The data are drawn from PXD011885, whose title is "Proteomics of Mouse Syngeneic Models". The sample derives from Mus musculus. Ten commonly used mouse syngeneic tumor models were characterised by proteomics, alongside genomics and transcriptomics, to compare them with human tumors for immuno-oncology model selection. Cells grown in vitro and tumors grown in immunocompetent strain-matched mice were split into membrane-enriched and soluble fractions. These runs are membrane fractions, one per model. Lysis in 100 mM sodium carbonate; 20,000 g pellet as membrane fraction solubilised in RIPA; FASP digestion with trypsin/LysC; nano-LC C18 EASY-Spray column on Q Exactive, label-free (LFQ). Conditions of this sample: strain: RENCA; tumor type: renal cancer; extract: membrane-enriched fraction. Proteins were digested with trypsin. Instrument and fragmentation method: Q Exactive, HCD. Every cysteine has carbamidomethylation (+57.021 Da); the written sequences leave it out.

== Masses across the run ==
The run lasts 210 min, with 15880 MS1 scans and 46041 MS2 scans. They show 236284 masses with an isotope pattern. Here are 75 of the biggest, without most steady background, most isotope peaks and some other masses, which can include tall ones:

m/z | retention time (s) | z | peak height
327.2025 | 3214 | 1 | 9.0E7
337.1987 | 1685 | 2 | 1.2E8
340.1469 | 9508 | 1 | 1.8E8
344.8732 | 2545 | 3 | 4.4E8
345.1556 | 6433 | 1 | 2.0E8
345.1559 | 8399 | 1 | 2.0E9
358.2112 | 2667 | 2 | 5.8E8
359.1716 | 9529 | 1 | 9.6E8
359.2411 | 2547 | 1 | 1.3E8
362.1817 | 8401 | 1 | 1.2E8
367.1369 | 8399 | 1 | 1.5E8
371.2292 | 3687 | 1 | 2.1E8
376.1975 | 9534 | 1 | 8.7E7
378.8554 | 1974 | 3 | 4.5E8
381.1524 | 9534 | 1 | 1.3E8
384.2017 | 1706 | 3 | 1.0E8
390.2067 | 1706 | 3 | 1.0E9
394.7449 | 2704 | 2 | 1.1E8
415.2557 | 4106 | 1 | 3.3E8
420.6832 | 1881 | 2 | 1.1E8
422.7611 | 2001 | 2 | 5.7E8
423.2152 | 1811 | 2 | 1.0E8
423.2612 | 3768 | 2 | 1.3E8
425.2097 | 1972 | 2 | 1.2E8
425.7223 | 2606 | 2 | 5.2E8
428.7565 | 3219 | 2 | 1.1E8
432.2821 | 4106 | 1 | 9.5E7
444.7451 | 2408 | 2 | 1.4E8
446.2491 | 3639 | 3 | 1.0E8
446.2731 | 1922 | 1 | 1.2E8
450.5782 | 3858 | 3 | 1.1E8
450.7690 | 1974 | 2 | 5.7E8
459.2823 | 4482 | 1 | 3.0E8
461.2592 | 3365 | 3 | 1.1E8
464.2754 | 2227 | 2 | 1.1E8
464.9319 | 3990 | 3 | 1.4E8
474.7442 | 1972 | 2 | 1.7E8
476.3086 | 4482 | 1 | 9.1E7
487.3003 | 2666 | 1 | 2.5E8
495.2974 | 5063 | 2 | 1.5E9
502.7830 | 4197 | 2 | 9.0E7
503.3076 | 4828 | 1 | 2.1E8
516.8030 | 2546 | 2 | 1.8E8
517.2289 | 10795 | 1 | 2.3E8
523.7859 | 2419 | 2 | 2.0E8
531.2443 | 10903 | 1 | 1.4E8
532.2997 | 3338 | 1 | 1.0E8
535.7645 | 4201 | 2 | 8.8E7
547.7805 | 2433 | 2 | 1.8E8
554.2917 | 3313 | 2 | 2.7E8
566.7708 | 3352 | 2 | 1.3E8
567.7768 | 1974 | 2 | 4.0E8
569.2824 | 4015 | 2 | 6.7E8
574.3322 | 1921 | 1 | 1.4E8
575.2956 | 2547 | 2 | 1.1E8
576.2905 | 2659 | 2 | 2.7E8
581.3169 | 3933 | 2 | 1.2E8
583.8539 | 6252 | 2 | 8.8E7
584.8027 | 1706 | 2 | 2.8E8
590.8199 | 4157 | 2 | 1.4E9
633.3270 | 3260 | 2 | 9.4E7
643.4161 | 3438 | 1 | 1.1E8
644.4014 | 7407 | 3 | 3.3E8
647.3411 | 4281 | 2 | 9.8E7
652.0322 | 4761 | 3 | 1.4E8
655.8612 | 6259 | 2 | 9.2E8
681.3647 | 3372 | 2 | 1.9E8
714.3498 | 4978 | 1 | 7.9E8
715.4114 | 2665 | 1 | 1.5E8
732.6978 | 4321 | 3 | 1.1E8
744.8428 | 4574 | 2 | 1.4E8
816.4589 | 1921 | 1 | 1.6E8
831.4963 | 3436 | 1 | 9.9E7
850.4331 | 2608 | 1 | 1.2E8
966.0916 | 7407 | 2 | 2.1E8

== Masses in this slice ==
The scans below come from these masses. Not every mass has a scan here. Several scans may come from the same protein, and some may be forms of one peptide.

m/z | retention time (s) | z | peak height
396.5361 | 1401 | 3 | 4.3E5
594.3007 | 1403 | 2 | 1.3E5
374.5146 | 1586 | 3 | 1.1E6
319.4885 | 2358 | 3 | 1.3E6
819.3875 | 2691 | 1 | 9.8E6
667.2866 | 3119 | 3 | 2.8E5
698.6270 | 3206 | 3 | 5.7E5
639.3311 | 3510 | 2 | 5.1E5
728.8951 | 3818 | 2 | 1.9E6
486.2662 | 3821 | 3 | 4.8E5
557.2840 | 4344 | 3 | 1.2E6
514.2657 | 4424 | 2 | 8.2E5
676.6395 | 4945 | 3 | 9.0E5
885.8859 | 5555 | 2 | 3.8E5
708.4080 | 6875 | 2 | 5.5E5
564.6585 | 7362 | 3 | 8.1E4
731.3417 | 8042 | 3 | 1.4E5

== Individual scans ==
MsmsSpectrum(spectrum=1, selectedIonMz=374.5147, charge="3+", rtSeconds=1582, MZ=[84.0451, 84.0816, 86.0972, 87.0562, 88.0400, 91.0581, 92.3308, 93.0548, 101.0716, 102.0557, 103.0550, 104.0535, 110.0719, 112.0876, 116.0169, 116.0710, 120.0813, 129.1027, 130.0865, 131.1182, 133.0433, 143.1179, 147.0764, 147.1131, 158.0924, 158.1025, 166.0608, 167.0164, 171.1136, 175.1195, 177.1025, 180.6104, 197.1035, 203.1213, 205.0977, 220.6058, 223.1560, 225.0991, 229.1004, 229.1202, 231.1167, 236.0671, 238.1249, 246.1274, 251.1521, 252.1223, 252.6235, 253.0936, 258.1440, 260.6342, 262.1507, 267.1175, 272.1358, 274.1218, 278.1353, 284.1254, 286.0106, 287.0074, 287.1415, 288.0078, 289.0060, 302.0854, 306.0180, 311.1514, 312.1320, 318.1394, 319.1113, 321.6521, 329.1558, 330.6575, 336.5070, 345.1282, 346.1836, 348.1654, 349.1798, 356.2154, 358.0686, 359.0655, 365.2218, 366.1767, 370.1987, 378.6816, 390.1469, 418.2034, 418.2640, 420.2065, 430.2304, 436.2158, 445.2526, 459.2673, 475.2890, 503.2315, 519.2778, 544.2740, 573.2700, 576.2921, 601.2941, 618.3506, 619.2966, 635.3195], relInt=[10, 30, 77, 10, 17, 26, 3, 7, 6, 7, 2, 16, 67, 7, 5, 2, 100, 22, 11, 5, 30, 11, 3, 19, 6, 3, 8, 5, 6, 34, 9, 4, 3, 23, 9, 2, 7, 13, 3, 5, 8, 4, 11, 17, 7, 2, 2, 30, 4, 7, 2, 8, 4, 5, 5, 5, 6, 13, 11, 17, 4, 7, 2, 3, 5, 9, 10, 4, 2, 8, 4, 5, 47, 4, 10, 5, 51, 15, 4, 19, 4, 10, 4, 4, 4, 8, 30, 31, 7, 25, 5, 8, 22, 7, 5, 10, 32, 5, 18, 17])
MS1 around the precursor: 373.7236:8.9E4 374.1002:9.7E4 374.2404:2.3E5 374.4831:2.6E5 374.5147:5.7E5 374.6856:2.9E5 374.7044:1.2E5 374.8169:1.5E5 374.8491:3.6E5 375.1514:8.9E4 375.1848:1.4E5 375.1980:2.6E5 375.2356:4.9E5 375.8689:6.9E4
What each peak is: 86.0972 -> Imm-L/I, 87.0562 -> Imm-N, 88.0400 -> a1, 110.0719 -> Imm-H, 112.0876 -> Imm-R-NH3, 133.0433 -> Imm-C(cam), 158.0924 -> y1-NH3, 175.1195 -> y1, 225.0991 -> a2, 252.1223 -> b4 2+, 253.0936 -> b2, 272.1358 -> y2-NH3, 329.1558 -> y3-NH3, 346.1836 -> y3, 348.1654 -> b3-H2O, 366.1767 -> b3, 378.6816 -> y6 2+, 459.2673 -> y4, 503.2315 -> b4, 619.2966 -> y5
Hits:
* DHIHCLGNR (secure, 99%)

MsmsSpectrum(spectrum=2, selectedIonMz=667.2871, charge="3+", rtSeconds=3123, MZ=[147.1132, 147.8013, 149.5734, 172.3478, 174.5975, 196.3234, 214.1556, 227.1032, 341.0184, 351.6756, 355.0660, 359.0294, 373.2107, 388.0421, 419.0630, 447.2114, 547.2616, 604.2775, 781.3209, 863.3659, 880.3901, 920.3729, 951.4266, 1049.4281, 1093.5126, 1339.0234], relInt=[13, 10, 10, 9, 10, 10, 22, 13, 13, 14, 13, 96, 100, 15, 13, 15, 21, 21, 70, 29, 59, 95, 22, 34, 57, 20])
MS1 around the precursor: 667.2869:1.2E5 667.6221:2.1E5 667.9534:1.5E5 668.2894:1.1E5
What each peak is: 147.1132 -> y1, 227.1032 -> int. PE, 373.2107 -> y3, 604.2775 -> y5, 781.3209 -> b6, 863.3659 -> y8, 880.3901 -> b7, 920.3729 -> y9, 951.4266 -> b8, 1049.4281 -> y10
Hits:
* KTFDECVAEGGSDCAPEK (probable, 90%)

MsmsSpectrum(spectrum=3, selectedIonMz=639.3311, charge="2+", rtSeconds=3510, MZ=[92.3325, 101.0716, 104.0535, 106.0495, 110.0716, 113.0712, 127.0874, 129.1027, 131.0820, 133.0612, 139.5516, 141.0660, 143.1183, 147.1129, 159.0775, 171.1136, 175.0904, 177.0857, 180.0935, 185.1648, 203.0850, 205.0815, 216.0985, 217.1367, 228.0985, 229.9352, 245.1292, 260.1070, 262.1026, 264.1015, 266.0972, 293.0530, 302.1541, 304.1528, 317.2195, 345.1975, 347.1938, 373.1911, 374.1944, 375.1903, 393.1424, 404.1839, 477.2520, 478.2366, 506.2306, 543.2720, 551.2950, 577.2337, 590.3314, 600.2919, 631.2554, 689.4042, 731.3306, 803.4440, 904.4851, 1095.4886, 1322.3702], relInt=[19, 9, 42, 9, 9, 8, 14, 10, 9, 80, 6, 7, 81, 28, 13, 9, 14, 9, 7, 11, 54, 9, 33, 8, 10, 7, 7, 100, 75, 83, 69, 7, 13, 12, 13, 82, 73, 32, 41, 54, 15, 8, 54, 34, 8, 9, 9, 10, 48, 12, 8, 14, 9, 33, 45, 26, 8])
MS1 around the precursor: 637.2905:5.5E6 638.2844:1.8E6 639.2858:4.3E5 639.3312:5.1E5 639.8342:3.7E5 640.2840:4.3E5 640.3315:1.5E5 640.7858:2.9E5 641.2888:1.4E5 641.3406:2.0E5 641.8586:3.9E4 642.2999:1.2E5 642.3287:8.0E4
What each peak is: 101.0716 -> Imm-Q, 129.1027 -> y1-H2O, 131.0820 -> a2, 141.0660 -> b2-H2O, 147.1129 -> y1, 159.0775 -> b2, 228.0985 -> b3-H2O, 317.2195 -> y3, 345.1975 -> y6 2+, 373.1911 -> int. VIC, 477.2520 -> y4, 551.2950 -> y10-H2O 2+, 590.3314 -> y5, 689.4042 -> y6, 803.4440 -> y7, 904.4851 -> y8
Hits:
* GTSQTNVICGLK (secure, 99%)

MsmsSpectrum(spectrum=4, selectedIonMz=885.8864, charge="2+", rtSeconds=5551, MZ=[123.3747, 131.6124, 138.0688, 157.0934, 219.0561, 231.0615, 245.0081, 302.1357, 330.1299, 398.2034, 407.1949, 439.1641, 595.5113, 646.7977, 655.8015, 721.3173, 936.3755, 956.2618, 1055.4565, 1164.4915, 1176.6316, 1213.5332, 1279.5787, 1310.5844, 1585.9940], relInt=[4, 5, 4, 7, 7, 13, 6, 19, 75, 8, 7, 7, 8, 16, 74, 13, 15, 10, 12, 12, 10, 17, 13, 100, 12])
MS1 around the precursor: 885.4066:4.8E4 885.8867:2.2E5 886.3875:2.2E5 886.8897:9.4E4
What each peak is: 231.0615 -> b2, 302.1357 -> a3, 330.1299 -> b3, 646.7977 -> y11-H2O 2+, 655.8015 -> y11 2+, 721.3173 -> y12 2+, 1055.4565 -> y8, 1213.5332 -> y10, 1310.5844 -> y11
Hits:
* DDVMPGTYCEIDLDK (probable, 90%)

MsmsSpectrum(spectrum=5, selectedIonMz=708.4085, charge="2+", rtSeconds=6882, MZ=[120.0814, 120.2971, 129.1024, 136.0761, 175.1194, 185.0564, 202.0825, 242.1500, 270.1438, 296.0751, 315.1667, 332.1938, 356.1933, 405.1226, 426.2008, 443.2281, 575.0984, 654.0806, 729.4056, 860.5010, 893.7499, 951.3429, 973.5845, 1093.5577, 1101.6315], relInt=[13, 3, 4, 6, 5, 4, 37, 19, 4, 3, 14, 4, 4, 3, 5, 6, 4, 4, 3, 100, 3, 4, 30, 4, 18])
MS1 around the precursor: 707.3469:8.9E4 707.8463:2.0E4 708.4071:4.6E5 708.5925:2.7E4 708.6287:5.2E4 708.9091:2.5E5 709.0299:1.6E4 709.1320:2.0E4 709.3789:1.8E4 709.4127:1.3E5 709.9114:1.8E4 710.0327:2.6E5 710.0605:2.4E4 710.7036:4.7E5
What each peak is: 120.0814 -> Imm-F, 175.1194 -> y1, 185.0564 -> b2-NH3, 202.0825 -> b2, 242.1500 -> int. LQ, 315.1667 -> b3, 356.1933 -> int. NLQ, 426.2008 -> b4-NH3, 443.2281 -> b4, 860.5010 -> y7, 973.5845 -> y8
Hits:
* SNLQLPLQFLSR (probable, 90%)

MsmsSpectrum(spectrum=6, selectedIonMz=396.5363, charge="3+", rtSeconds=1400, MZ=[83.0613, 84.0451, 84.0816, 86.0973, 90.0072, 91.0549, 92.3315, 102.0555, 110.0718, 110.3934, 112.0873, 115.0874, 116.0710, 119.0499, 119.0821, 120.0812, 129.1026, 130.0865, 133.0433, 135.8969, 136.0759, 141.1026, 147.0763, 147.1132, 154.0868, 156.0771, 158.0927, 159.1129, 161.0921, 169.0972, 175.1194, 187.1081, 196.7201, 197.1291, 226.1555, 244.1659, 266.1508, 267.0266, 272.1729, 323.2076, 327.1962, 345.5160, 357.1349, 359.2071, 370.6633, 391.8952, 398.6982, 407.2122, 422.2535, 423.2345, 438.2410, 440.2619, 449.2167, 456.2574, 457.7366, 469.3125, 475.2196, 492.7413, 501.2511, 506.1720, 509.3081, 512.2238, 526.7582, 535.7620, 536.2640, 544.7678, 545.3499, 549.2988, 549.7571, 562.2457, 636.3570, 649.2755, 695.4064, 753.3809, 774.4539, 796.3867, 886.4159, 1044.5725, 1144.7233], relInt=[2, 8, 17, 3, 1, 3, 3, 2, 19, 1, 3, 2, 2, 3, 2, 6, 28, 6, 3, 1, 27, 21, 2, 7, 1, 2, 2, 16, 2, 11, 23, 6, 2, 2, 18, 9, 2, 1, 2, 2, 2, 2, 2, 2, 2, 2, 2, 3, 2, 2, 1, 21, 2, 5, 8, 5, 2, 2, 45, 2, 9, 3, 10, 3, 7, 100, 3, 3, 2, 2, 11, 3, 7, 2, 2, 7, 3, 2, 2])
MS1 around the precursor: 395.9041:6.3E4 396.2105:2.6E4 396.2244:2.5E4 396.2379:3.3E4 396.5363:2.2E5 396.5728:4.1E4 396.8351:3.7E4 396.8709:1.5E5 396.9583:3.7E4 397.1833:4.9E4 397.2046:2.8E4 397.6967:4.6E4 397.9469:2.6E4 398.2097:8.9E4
What each peak is: 112.0873 -> Imm-R-NH3, 133.0433 -> Imm-C(cam), 158.0927 -> y1-NH3, 159.1129 -> a2, 169.0972 -> b2-H2O, 175.1194 -> y1, 187.1081 -> b2, 266.1508 -> int. PPA, 327.1962 -> y6 2+, 398.6982 -> y7-NH3 2+, 407.2122 -> y7 2+, 422.2535 -> y4-H2O, 423.2345 -> y4-NH3, 440.2619 -> y4, 457.7366 -> y8 2+, 492.7413 -> y9-NH3 2+, 501.2511 -> y9 2+, 535.7620 -> y10-H2O 2+, 544.7678 -> y10 2+, 636.3570 -> y6-NH3, 796.3867 -> y7-NH3
Hits:
* VSSTCGRPPAR (probable, 90%)

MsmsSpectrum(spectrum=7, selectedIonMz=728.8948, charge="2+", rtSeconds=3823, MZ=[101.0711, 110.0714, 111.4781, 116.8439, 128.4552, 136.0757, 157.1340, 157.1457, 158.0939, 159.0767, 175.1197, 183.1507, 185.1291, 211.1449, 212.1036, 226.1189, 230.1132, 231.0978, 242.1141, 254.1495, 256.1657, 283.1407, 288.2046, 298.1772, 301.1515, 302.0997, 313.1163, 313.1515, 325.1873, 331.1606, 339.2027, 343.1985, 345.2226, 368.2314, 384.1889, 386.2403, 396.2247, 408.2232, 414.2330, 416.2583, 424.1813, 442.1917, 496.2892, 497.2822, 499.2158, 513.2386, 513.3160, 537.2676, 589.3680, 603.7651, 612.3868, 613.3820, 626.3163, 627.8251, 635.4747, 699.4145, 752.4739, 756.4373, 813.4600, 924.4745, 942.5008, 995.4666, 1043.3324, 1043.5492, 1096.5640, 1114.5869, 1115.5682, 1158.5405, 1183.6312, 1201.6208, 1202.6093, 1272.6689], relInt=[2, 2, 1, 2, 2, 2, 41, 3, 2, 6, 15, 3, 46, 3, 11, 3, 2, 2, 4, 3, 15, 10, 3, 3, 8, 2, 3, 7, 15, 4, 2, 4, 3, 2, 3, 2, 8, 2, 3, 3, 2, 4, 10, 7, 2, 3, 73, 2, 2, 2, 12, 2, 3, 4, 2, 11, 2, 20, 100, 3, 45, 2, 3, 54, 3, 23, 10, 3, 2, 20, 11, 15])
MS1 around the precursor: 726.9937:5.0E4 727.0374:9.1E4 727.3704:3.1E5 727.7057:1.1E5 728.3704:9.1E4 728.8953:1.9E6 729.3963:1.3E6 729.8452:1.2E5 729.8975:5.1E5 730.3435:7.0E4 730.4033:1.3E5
What each peak is: 101.0711 -> Imm-Q, 157.1340 -> a2, 158.0939 -> y1-NH3, 159.0767 -> int. AS, 175.1197 -> y1, 185.1291 -> b2, 212.1036 -> int. ASA-H2O, 226.1189 -> int. PQ, 230.1132 -> int. ASA, 231.0978 -> int. TE, 256.1657 -> b3, 288.2046 -> y2, 301.1515 -> int. GGSV, 325.1873 -> b4-H2O, 331.1606 -> int. ASAT, 339.2027 -> int. PQI, 343.1985 -> b4, 386.2403 -> a5, 396.2247 -> b5-H2O, 414.2330 -> b5, 416.2583 -> y3, 496.2892 -> y4-NH3, 513.3160 -> y4, 612.3868 -> y5, 626.3163 -> b7-H2O, 627.8251 -> y13-H2O 2+, 699.4145 -> y6, 756.4373 -> y7, 813.4600 -> y8, 942.5008 -> y9, 1043.5492 -> y10, 1114.5869 -> y11, 1201.6208 -> y12, 1272.6689 -> y13
Hits:
* AIASATEGGSVPQIR (secure, 99%)

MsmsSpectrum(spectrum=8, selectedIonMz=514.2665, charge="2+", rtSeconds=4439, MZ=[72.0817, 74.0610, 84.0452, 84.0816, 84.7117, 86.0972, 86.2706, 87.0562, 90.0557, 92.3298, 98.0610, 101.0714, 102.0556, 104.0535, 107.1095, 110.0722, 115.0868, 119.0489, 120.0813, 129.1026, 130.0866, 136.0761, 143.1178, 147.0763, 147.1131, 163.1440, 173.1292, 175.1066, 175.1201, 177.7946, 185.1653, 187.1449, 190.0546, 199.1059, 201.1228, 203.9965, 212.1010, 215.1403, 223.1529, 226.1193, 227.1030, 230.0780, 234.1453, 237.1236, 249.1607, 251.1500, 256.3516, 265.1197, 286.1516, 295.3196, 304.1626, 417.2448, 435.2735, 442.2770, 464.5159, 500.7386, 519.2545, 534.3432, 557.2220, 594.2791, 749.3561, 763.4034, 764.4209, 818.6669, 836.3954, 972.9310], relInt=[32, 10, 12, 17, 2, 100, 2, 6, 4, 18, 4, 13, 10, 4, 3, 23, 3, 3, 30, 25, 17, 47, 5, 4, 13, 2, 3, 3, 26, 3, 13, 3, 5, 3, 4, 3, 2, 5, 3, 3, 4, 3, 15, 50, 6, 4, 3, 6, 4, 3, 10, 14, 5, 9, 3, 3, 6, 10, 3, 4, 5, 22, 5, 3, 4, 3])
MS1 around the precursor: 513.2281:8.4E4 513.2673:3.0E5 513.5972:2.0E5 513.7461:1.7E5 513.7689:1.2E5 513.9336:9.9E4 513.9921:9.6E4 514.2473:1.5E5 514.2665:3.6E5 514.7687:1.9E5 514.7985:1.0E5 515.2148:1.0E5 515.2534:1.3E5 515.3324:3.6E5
What each peak is: 72.0817 -> Imm-V, 74.0610 -> a1, 86.0972 -> Imm-L/I, 87.0562 -> Imm-N, 120.0813 -> Imm-F, 136.0761 -> Imm-Y, 175.1201 -> y1, 230.0780 -> int. ND, 237.1236 -> a2, 265.1197 -> b2, 435.2735 -> y3, 534.3432 -> y4
Hits:
* TYNDVLFR (probable, 90%)

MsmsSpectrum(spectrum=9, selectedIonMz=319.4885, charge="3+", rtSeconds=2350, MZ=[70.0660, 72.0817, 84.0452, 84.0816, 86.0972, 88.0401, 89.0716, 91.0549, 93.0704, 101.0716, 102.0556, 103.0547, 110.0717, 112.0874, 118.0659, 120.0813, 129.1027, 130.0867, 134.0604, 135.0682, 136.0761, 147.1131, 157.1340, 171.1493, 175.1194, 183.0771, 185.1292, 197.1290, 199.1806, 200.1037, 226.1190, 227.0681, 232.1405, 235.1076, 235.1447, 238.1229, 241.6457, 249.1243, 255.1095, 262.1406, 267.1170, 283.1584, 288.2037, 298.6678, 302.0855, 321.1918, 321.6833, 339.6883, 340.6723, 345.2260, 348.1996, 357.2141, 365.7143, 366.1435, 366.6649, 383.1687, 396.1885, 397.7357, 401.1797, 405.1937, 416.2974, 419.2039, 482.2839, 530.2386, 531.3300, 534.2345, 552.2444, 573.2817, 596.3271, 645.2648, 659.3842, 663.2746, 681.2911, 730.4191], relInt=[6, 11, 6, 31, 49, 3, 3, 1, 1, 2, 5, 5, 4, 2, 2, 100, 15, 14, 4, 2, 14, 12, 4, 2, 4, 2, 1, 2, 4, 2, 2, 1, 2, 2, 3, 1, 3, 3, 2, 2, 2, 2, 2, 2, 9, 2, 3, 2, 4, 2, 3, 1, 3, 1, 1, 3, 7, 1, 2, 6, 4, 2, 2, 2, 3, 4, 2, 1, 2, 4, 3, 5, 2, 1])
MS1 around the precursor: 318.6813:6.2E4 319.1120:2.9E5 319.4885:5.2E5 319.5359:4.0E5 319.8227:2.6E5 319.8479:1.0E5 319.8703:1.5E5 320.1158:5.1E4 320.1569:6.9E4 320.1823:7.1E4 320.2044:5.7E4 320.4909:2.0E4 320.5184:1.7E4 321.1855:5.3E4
What each peak is: 84.0452 -> Imm-E-H2O, 84.0816 -> Imm-K-NH3, 88.0401 -> Imm-D, 102.0556 -> Imm-E, 112.0874 -> Imm-R-NH3, 120.0813 -> Imm-F, 129.1027 -> y1-H2O, 130.0867 -> y1-NH3, 147.1131 -> y1, 249.1243 -> a2, 262.1406 -> y2, 283.1584 -> y4 2+, 340.6723 -> y5 2+, 383.1687 -> int. EDR-H2O, 396.1885 -> y6-H2O 2+, 401.1797 -> int. EDR, 405.1937 -> y6 2+, 419.2039 -> int. DRF, 530.2386 -> b4-H2O, 534.2345 -> int. DRFD
Hits:
* FEDRFDK (secure, 99%)
Another precursor seems to contribute: LLAQDIRK (3+), giving 416.2974 -> y3, 531.3300 -> y4, 659.3842 -> y5, 730.4191 -> y6

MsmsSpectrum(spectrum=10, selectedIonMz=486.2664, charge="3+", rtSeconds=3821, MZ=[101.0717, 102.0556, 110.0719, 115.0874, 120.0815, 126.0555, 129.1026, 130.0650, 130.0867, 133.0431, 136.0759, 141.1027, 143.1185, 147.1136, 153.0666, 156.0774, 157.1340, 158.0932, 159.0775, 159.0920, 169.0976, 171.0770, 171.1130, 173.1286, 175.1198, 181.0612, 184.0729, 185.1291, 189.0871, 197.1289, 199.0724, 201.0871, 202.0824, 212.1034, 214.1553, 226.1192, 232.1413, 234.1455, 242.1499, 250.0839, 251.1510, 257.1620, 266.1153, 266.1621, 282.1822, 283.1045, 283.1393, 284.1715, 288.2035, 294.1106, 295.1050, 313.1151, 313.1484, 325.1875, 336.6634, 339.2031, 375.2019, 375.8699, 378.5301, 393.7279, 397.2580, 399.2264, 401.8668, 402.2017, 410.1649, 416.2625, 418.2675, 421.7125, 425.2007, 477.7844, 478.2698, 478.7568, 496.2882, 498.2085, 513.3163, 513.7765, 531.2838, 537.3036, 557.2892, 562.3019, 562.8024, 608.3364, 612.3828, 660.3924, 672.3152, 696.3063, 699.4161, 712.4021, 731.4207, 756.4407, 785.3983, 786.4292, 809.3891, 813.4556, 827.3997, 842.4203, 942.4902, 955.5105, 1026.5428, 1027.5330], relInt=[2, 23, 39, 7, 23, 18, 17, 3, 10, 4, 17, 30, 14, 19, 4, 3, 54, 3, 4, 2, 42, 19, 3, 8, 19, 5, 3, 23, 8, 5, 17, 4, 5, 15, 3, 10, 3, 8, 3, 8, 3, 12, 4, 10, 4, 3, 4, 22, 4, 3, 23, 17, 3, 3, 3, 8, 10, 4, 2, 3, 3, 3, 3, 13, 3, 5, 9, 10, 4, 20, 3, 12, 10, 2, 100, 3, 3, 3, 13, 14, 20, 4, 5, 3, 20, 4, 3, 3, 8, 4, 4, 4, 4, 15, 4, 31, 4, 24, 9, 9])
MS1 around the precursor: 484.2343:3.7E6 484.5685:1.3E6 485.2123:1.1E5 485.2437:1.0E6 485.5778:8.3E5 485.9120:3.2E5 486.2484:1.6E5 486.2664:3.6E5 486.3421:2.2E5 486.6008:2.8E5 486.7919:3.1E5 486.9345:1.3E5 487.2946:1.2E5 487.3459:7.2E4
Same neutral mass as scan 7, at another charge and at about the same time. Recurring here: scan 7's y2, y3, y4, y5, y6, y7, y8 and y9.
What each peak is: 101.0717 -> Imm-Q, 102.0556 -> Imm-E, 157.1340 -> a2, 158.0932 -> y1-NH3, 175.1198 -> y1, 184.0729 -> int. GGS-H2O, 185.1291 -> b2, 202.0824 -> int. GGS, 257.1620 -> y4 2+, 288.2035 -> y2, 325.1875 -> b4-H2O, 339.2031 -> int. PQI, 416.2625 -> y3, 496.2882 -> y4-NH3, 513.3163 -> y4, 612.3828 -> y5, 699.4161 -> y6, 756.4407 -> y7, 813.4556 -> y8, 827.3997 -> b10-H2O, 942.4902 -> y9
Hits:
* AIASATEGGSVPQIR (secure, 99%)

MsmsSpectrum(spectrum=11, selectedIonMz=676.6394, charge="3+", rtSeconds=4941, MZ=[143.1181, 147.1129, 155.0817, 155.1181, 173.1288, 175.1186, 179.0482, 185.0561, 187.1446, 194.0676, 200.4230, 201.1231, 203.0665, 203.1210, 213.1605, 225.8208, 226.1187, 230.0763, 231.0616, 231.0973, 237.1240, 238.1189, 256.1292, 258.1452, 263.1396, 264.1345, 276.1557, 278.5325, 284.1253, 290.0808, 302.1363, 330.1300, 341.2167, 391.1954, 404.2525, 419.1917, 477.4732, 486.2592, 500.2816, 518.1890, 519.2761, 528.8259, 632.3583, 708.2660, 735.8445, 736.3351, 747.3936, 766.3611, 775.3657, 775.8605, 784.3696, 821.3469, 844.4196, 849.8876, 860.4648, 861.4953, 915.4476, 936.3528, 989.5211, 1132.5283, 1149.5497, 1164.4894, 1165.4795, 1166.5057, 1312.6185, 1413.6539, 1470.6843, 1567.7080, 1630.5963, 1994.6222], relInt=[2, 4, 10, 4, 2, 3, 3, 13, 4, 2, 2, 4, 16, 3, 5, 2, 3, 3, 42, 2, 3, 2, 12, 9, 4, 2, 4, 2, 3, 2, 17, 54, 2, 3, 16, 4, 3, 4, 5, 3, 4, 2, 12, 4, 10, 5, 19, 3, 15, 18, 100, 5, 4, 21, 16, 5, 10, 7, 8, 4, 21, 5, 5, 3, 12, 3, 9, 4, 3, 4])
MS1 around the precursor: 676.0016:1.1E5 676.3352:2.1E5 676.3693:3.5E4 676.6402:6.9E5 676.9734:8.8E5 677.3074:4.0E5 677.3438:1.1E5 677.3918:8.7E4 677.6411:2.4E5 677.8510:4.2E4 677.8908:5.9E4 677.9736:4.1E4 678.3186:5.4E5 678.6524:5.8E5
Against scan 4, this peptide measures about 257.14 Da heavier. Shared peaks include that scan's b2 and b3. Moved by the same mass, divided by the ion's charge: scan 4's y8 to 1312.6185 (y10 here), y10 to 1470.6843 (y12 here), y11 to 1567.7080 (y13 here), y11 2+ to 784.3696 (y13 2+ here), y12 2+ to 849.8876 (y14 2+ here).
What each peak is: 147.1129 -> y1, 155.0817 -> int. PG, 203.0665 -> a2, 231.0616 -> b2, 238.1189 -> int. PGT-H2O, 256.1292 -> int. PGT, 258.1452 -> y2-H2O, 276.1557 -> y2, 290.0808 -> int. CE, 302.1363 -> a3, 330.1300 -> b3, 404.2525 -> y3, 419.1917 -> int. PGTY, 486.2592 -> y8-H2O 2+, 518.1890 -> int. CEID, 519.2761 -> y4, 632.3583 -> y5, 708.2660 -> int. PGTYCE, 735.8445 -> y12 2+, 747.3936 -> y6, 775.3657 -> y13-H2O 2+, 775.8605 -> y13-NH3 2+, 784.3696 -> y13 2+, 849.8876 -> y14 2+, 860.4648 -> y7, 989.5211 -> y8, 1132.5283 -> y9-NH3, 1149.5497 -> y9, 1312.6185 -> y10, 1413.6539 -> y11, 1470.6843 -> y12, 1567.7080 -> y13
Hits:
* DDVMPGTYCEIDLDKEK (secure, 99%)

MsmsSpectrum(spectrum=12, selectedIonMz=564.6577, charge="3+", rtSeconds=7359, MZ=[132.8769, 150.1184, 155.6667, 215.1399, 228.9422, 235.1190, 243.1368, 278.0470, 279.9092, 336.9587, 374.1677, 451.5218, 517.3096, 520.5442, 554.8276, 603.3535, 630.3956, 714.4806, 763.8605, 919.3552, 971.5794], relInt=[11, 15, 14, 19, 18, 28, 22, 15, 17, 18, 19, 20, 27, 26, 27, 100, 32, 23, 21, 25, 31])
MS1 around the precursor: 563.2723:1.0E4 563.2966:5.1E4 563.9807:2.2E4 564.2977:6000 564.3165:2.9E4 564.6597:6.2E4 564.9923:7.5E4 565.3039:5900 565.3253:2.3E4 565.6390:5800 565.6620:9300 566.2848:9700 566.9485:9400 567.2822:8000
What each peak is: 215.1399 -> a2, 235.1190 -> int. PH, 243.1368 -> b2, 554.8276 -> y9 2+, 603.3535 -> y10 2+, 630.3956 -> y5, 971.5794 -> y8
Hits:
* IELMPHDLITQLLR (probable, 90%)

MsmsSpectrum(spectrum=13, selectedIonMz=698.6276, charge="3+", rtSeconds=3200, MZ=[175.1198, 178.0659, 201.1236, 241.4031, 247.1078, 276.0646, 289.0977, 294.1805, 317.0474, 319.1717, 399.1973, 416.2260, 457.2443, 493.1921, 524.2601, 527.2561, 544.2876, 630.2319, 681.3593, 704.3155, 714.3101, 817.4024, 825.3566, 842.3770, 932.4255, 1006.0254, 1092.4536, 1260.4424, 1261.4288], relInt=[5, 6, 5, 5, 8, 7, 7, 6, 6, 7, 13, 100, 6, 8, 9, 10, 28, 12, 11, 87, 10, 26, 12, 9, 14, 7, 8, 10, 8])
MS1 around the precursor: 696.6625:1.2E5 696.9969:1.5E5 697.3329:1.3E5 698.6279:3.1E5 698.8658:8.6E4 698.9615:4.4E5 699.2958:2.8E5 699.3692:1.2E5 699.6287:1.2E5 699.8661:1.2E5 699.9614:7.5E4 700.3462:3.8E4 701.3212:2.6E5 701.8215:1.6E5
What each peak is: 175.1198 -> y1, 276.0646 -> int. CD, 289.0977 -> int. QC, 319.1717 -> y3, 399.1973 -> y4-NH3, 416.2260 -> y4, 493.1921 -> b8-NH3 2+, 524.2601 -> b4-H2O, 527.2561 -> y5-NH3, 544.2876 -> y5, 630.2319 -> b10-H2O 2+, 704.3155 -> y6, 714.3101 -> b6, 817.4024 -> y7, 825.3566 -> b7-NH3, 842.3770 -> b7, 932.4255 -> y8, 1092.4536 -> y9, 1260.4424 -> b10-NH3
Hits:
* QYLHDGQCCDLCQPGSR (secure, 99%)

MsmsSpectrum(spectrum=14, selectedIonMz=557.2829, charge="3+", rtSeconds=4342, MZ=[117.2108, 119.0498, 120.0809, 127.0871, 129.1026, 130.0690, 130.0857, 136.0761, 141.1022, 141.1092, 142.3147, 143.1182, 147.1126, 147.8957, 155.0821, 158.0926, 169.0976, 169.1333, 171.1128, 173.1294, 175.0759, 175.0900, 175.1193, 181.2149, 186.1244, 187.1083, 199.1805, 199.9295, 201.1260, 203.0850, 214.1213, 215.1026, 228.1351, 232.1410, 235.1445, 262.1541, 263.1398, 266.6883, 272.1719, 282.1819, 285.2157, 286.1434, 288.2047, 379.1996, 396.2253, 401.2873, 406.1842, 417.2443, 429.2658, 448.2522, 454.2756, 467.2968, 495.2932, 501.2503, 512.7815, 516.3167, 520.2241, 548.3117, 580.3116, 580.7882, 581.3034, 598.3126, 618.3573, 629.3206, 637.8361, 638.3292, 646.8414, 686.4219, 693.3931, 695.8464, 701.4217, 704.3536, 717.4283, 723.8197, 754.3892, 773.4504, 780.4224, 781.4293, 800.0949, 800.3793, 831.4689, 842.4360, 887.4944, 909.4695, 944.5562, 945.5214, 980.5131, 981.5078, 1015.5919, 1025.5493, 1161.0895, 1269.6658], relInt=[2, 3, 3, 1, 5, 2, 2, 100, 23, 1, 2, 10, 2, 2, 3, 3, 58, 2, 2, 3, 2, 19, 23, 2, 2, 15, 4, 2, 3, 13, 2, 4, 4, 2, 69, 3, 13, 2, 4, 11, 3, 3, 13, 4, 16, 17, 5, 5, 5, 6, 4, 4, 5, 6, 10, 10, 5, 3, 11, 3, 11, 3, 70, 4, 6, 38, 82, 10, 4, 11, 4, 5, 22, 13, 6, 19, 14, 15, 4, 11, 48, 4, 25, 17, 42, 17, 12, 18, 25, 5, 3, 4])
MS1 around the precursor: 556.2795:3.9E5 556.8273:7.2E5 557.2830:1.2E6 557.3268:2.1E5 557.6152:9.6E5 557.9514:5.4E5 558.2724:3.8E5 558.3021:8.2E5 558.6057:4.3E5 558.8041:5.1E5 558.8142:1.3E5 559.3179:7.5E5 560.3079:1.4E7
What each peak is: 127.0871 -> int. PG-CO, 136.0761 -> Imm-Y, 143.1182 -> int. GI-CO, 155.0821 -> int. PG, 158.0926 -> y1-NH3, 171.1128 -> int. GI, 175.1193 -> y1, 187.1083 -> int. VD-CO, 215.1026 -> int. VD, 235.1445 -> a2, 263.1398 -> b2, 288.2047 -> y2, 401.2873 -> y3, 406.1842 -> int. PGNH, 512.7815 -> y9 2+, 516.3167 -> y4, 520.2241 -> int. PGNHN, 598.3126 -> y11 2+, 637.8361 -> y12-H2O 2+, 638.3292 -> y12-NH3 2+, 646.8414 -> y12 2+, 686.4219 -> y6, 695.8464 -> y13-NH3 2+, 704.3536 -> y13 2+, 773.4504 -> y7, 887.4944 -> y8
Hits:
* YVDPGNHNSGIDLLR (secure, 99%)

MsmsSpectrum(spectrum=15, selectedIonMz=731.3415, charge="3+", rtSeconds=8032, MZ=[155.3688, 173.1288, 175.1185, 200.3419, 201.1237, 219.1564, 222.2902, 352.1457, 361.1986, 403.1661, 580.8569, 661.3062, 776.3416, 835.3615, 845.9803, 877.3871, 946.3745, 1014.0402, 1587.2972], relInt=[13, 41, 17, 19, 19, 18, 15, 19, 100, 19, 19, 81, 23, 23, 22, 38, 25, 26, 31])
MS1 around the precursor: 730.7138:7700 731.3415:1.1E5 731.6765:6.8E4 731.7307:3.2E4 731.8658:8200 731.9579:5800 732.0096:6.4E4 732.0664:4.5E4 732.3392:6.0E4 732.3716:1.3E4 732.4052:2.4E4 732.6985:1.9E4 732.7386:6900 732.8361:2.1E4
What each peak is: 173.1288 -> a2, 175.1185 -> y1, 201.1237 -> b2, 361.1986 -> y2, 661.3062 -> y6, 776.3416 -> y7, 877.3871 -> y8
Hits:
* SIMTDLYYLSQTDGAGDWR (probable, 90%)

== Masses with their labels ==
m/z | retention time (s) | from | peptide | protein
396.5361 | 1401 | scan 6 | VSSTCGRPPAR | Ntn1
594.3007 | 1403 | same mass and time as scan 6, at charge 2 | VSSTCGRPPAR | Ntn1
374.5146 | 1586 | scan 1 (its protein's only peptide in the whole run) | DHIHCLGNR | Tm2d3 (rests on one peptide)
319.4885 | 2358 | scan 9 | FEDRFDK | Tm9sf3
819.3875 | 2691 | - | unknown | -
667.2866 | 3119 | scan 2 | KTFDECVAEGGSDCAPEK | Hs2st1
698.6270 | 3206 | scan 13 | QYLHDGQCCDLCQPGSR | Cd40
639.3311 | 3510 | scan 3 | GTSQTNVICGLK | Cd40
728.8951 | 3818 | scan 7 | AIASATEGGSVPQIR | Aifm1
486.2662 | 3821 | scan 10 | AIASATEGGSVPQIR | Aifm1
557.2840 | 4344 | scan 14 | YVDPGNHNSGIDLLR | Cldnd1
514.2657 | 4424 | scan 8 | TYNDVLFR | Cldnd1
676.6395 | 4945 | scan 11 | DDVMPGTYCEIDLDKEK | Tm9sf3
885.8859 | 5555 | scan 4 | DDVMPGTYCEIDLDK | Tm9sf3
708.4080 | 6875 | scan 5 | SNLQLPLQFLSR | Npc1
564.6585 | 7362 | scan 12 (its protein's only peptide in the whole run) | IELMPHDLITQLLR | Tubgcp2 (rests on one peptide)
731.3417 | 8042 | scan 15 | SIMTDLYYLSQTDGAGDWR | Fut8

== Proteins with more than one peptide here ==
- Scans 3 and 13: 2 peptides of Tumor necrosis factor receptor superfamily member 5 (Cd40, P27512). These scans cover residues 30-46 and 178-189 of its 289 residues.
- Scans 4, 9 and 11: 3 peptides of Transmembrane 9 superfamily member 3 (Tm9sf3, Q9ET30). These scans cover residues 98-114 and 202-208 of its 587 residues.
- Scans 8 and 14: 2 peptides of Claudin domain-containing protein 1 (Cldnd1, Q9CQX5). These scans cover residues 63-70 and 119-133 of its 253 residues.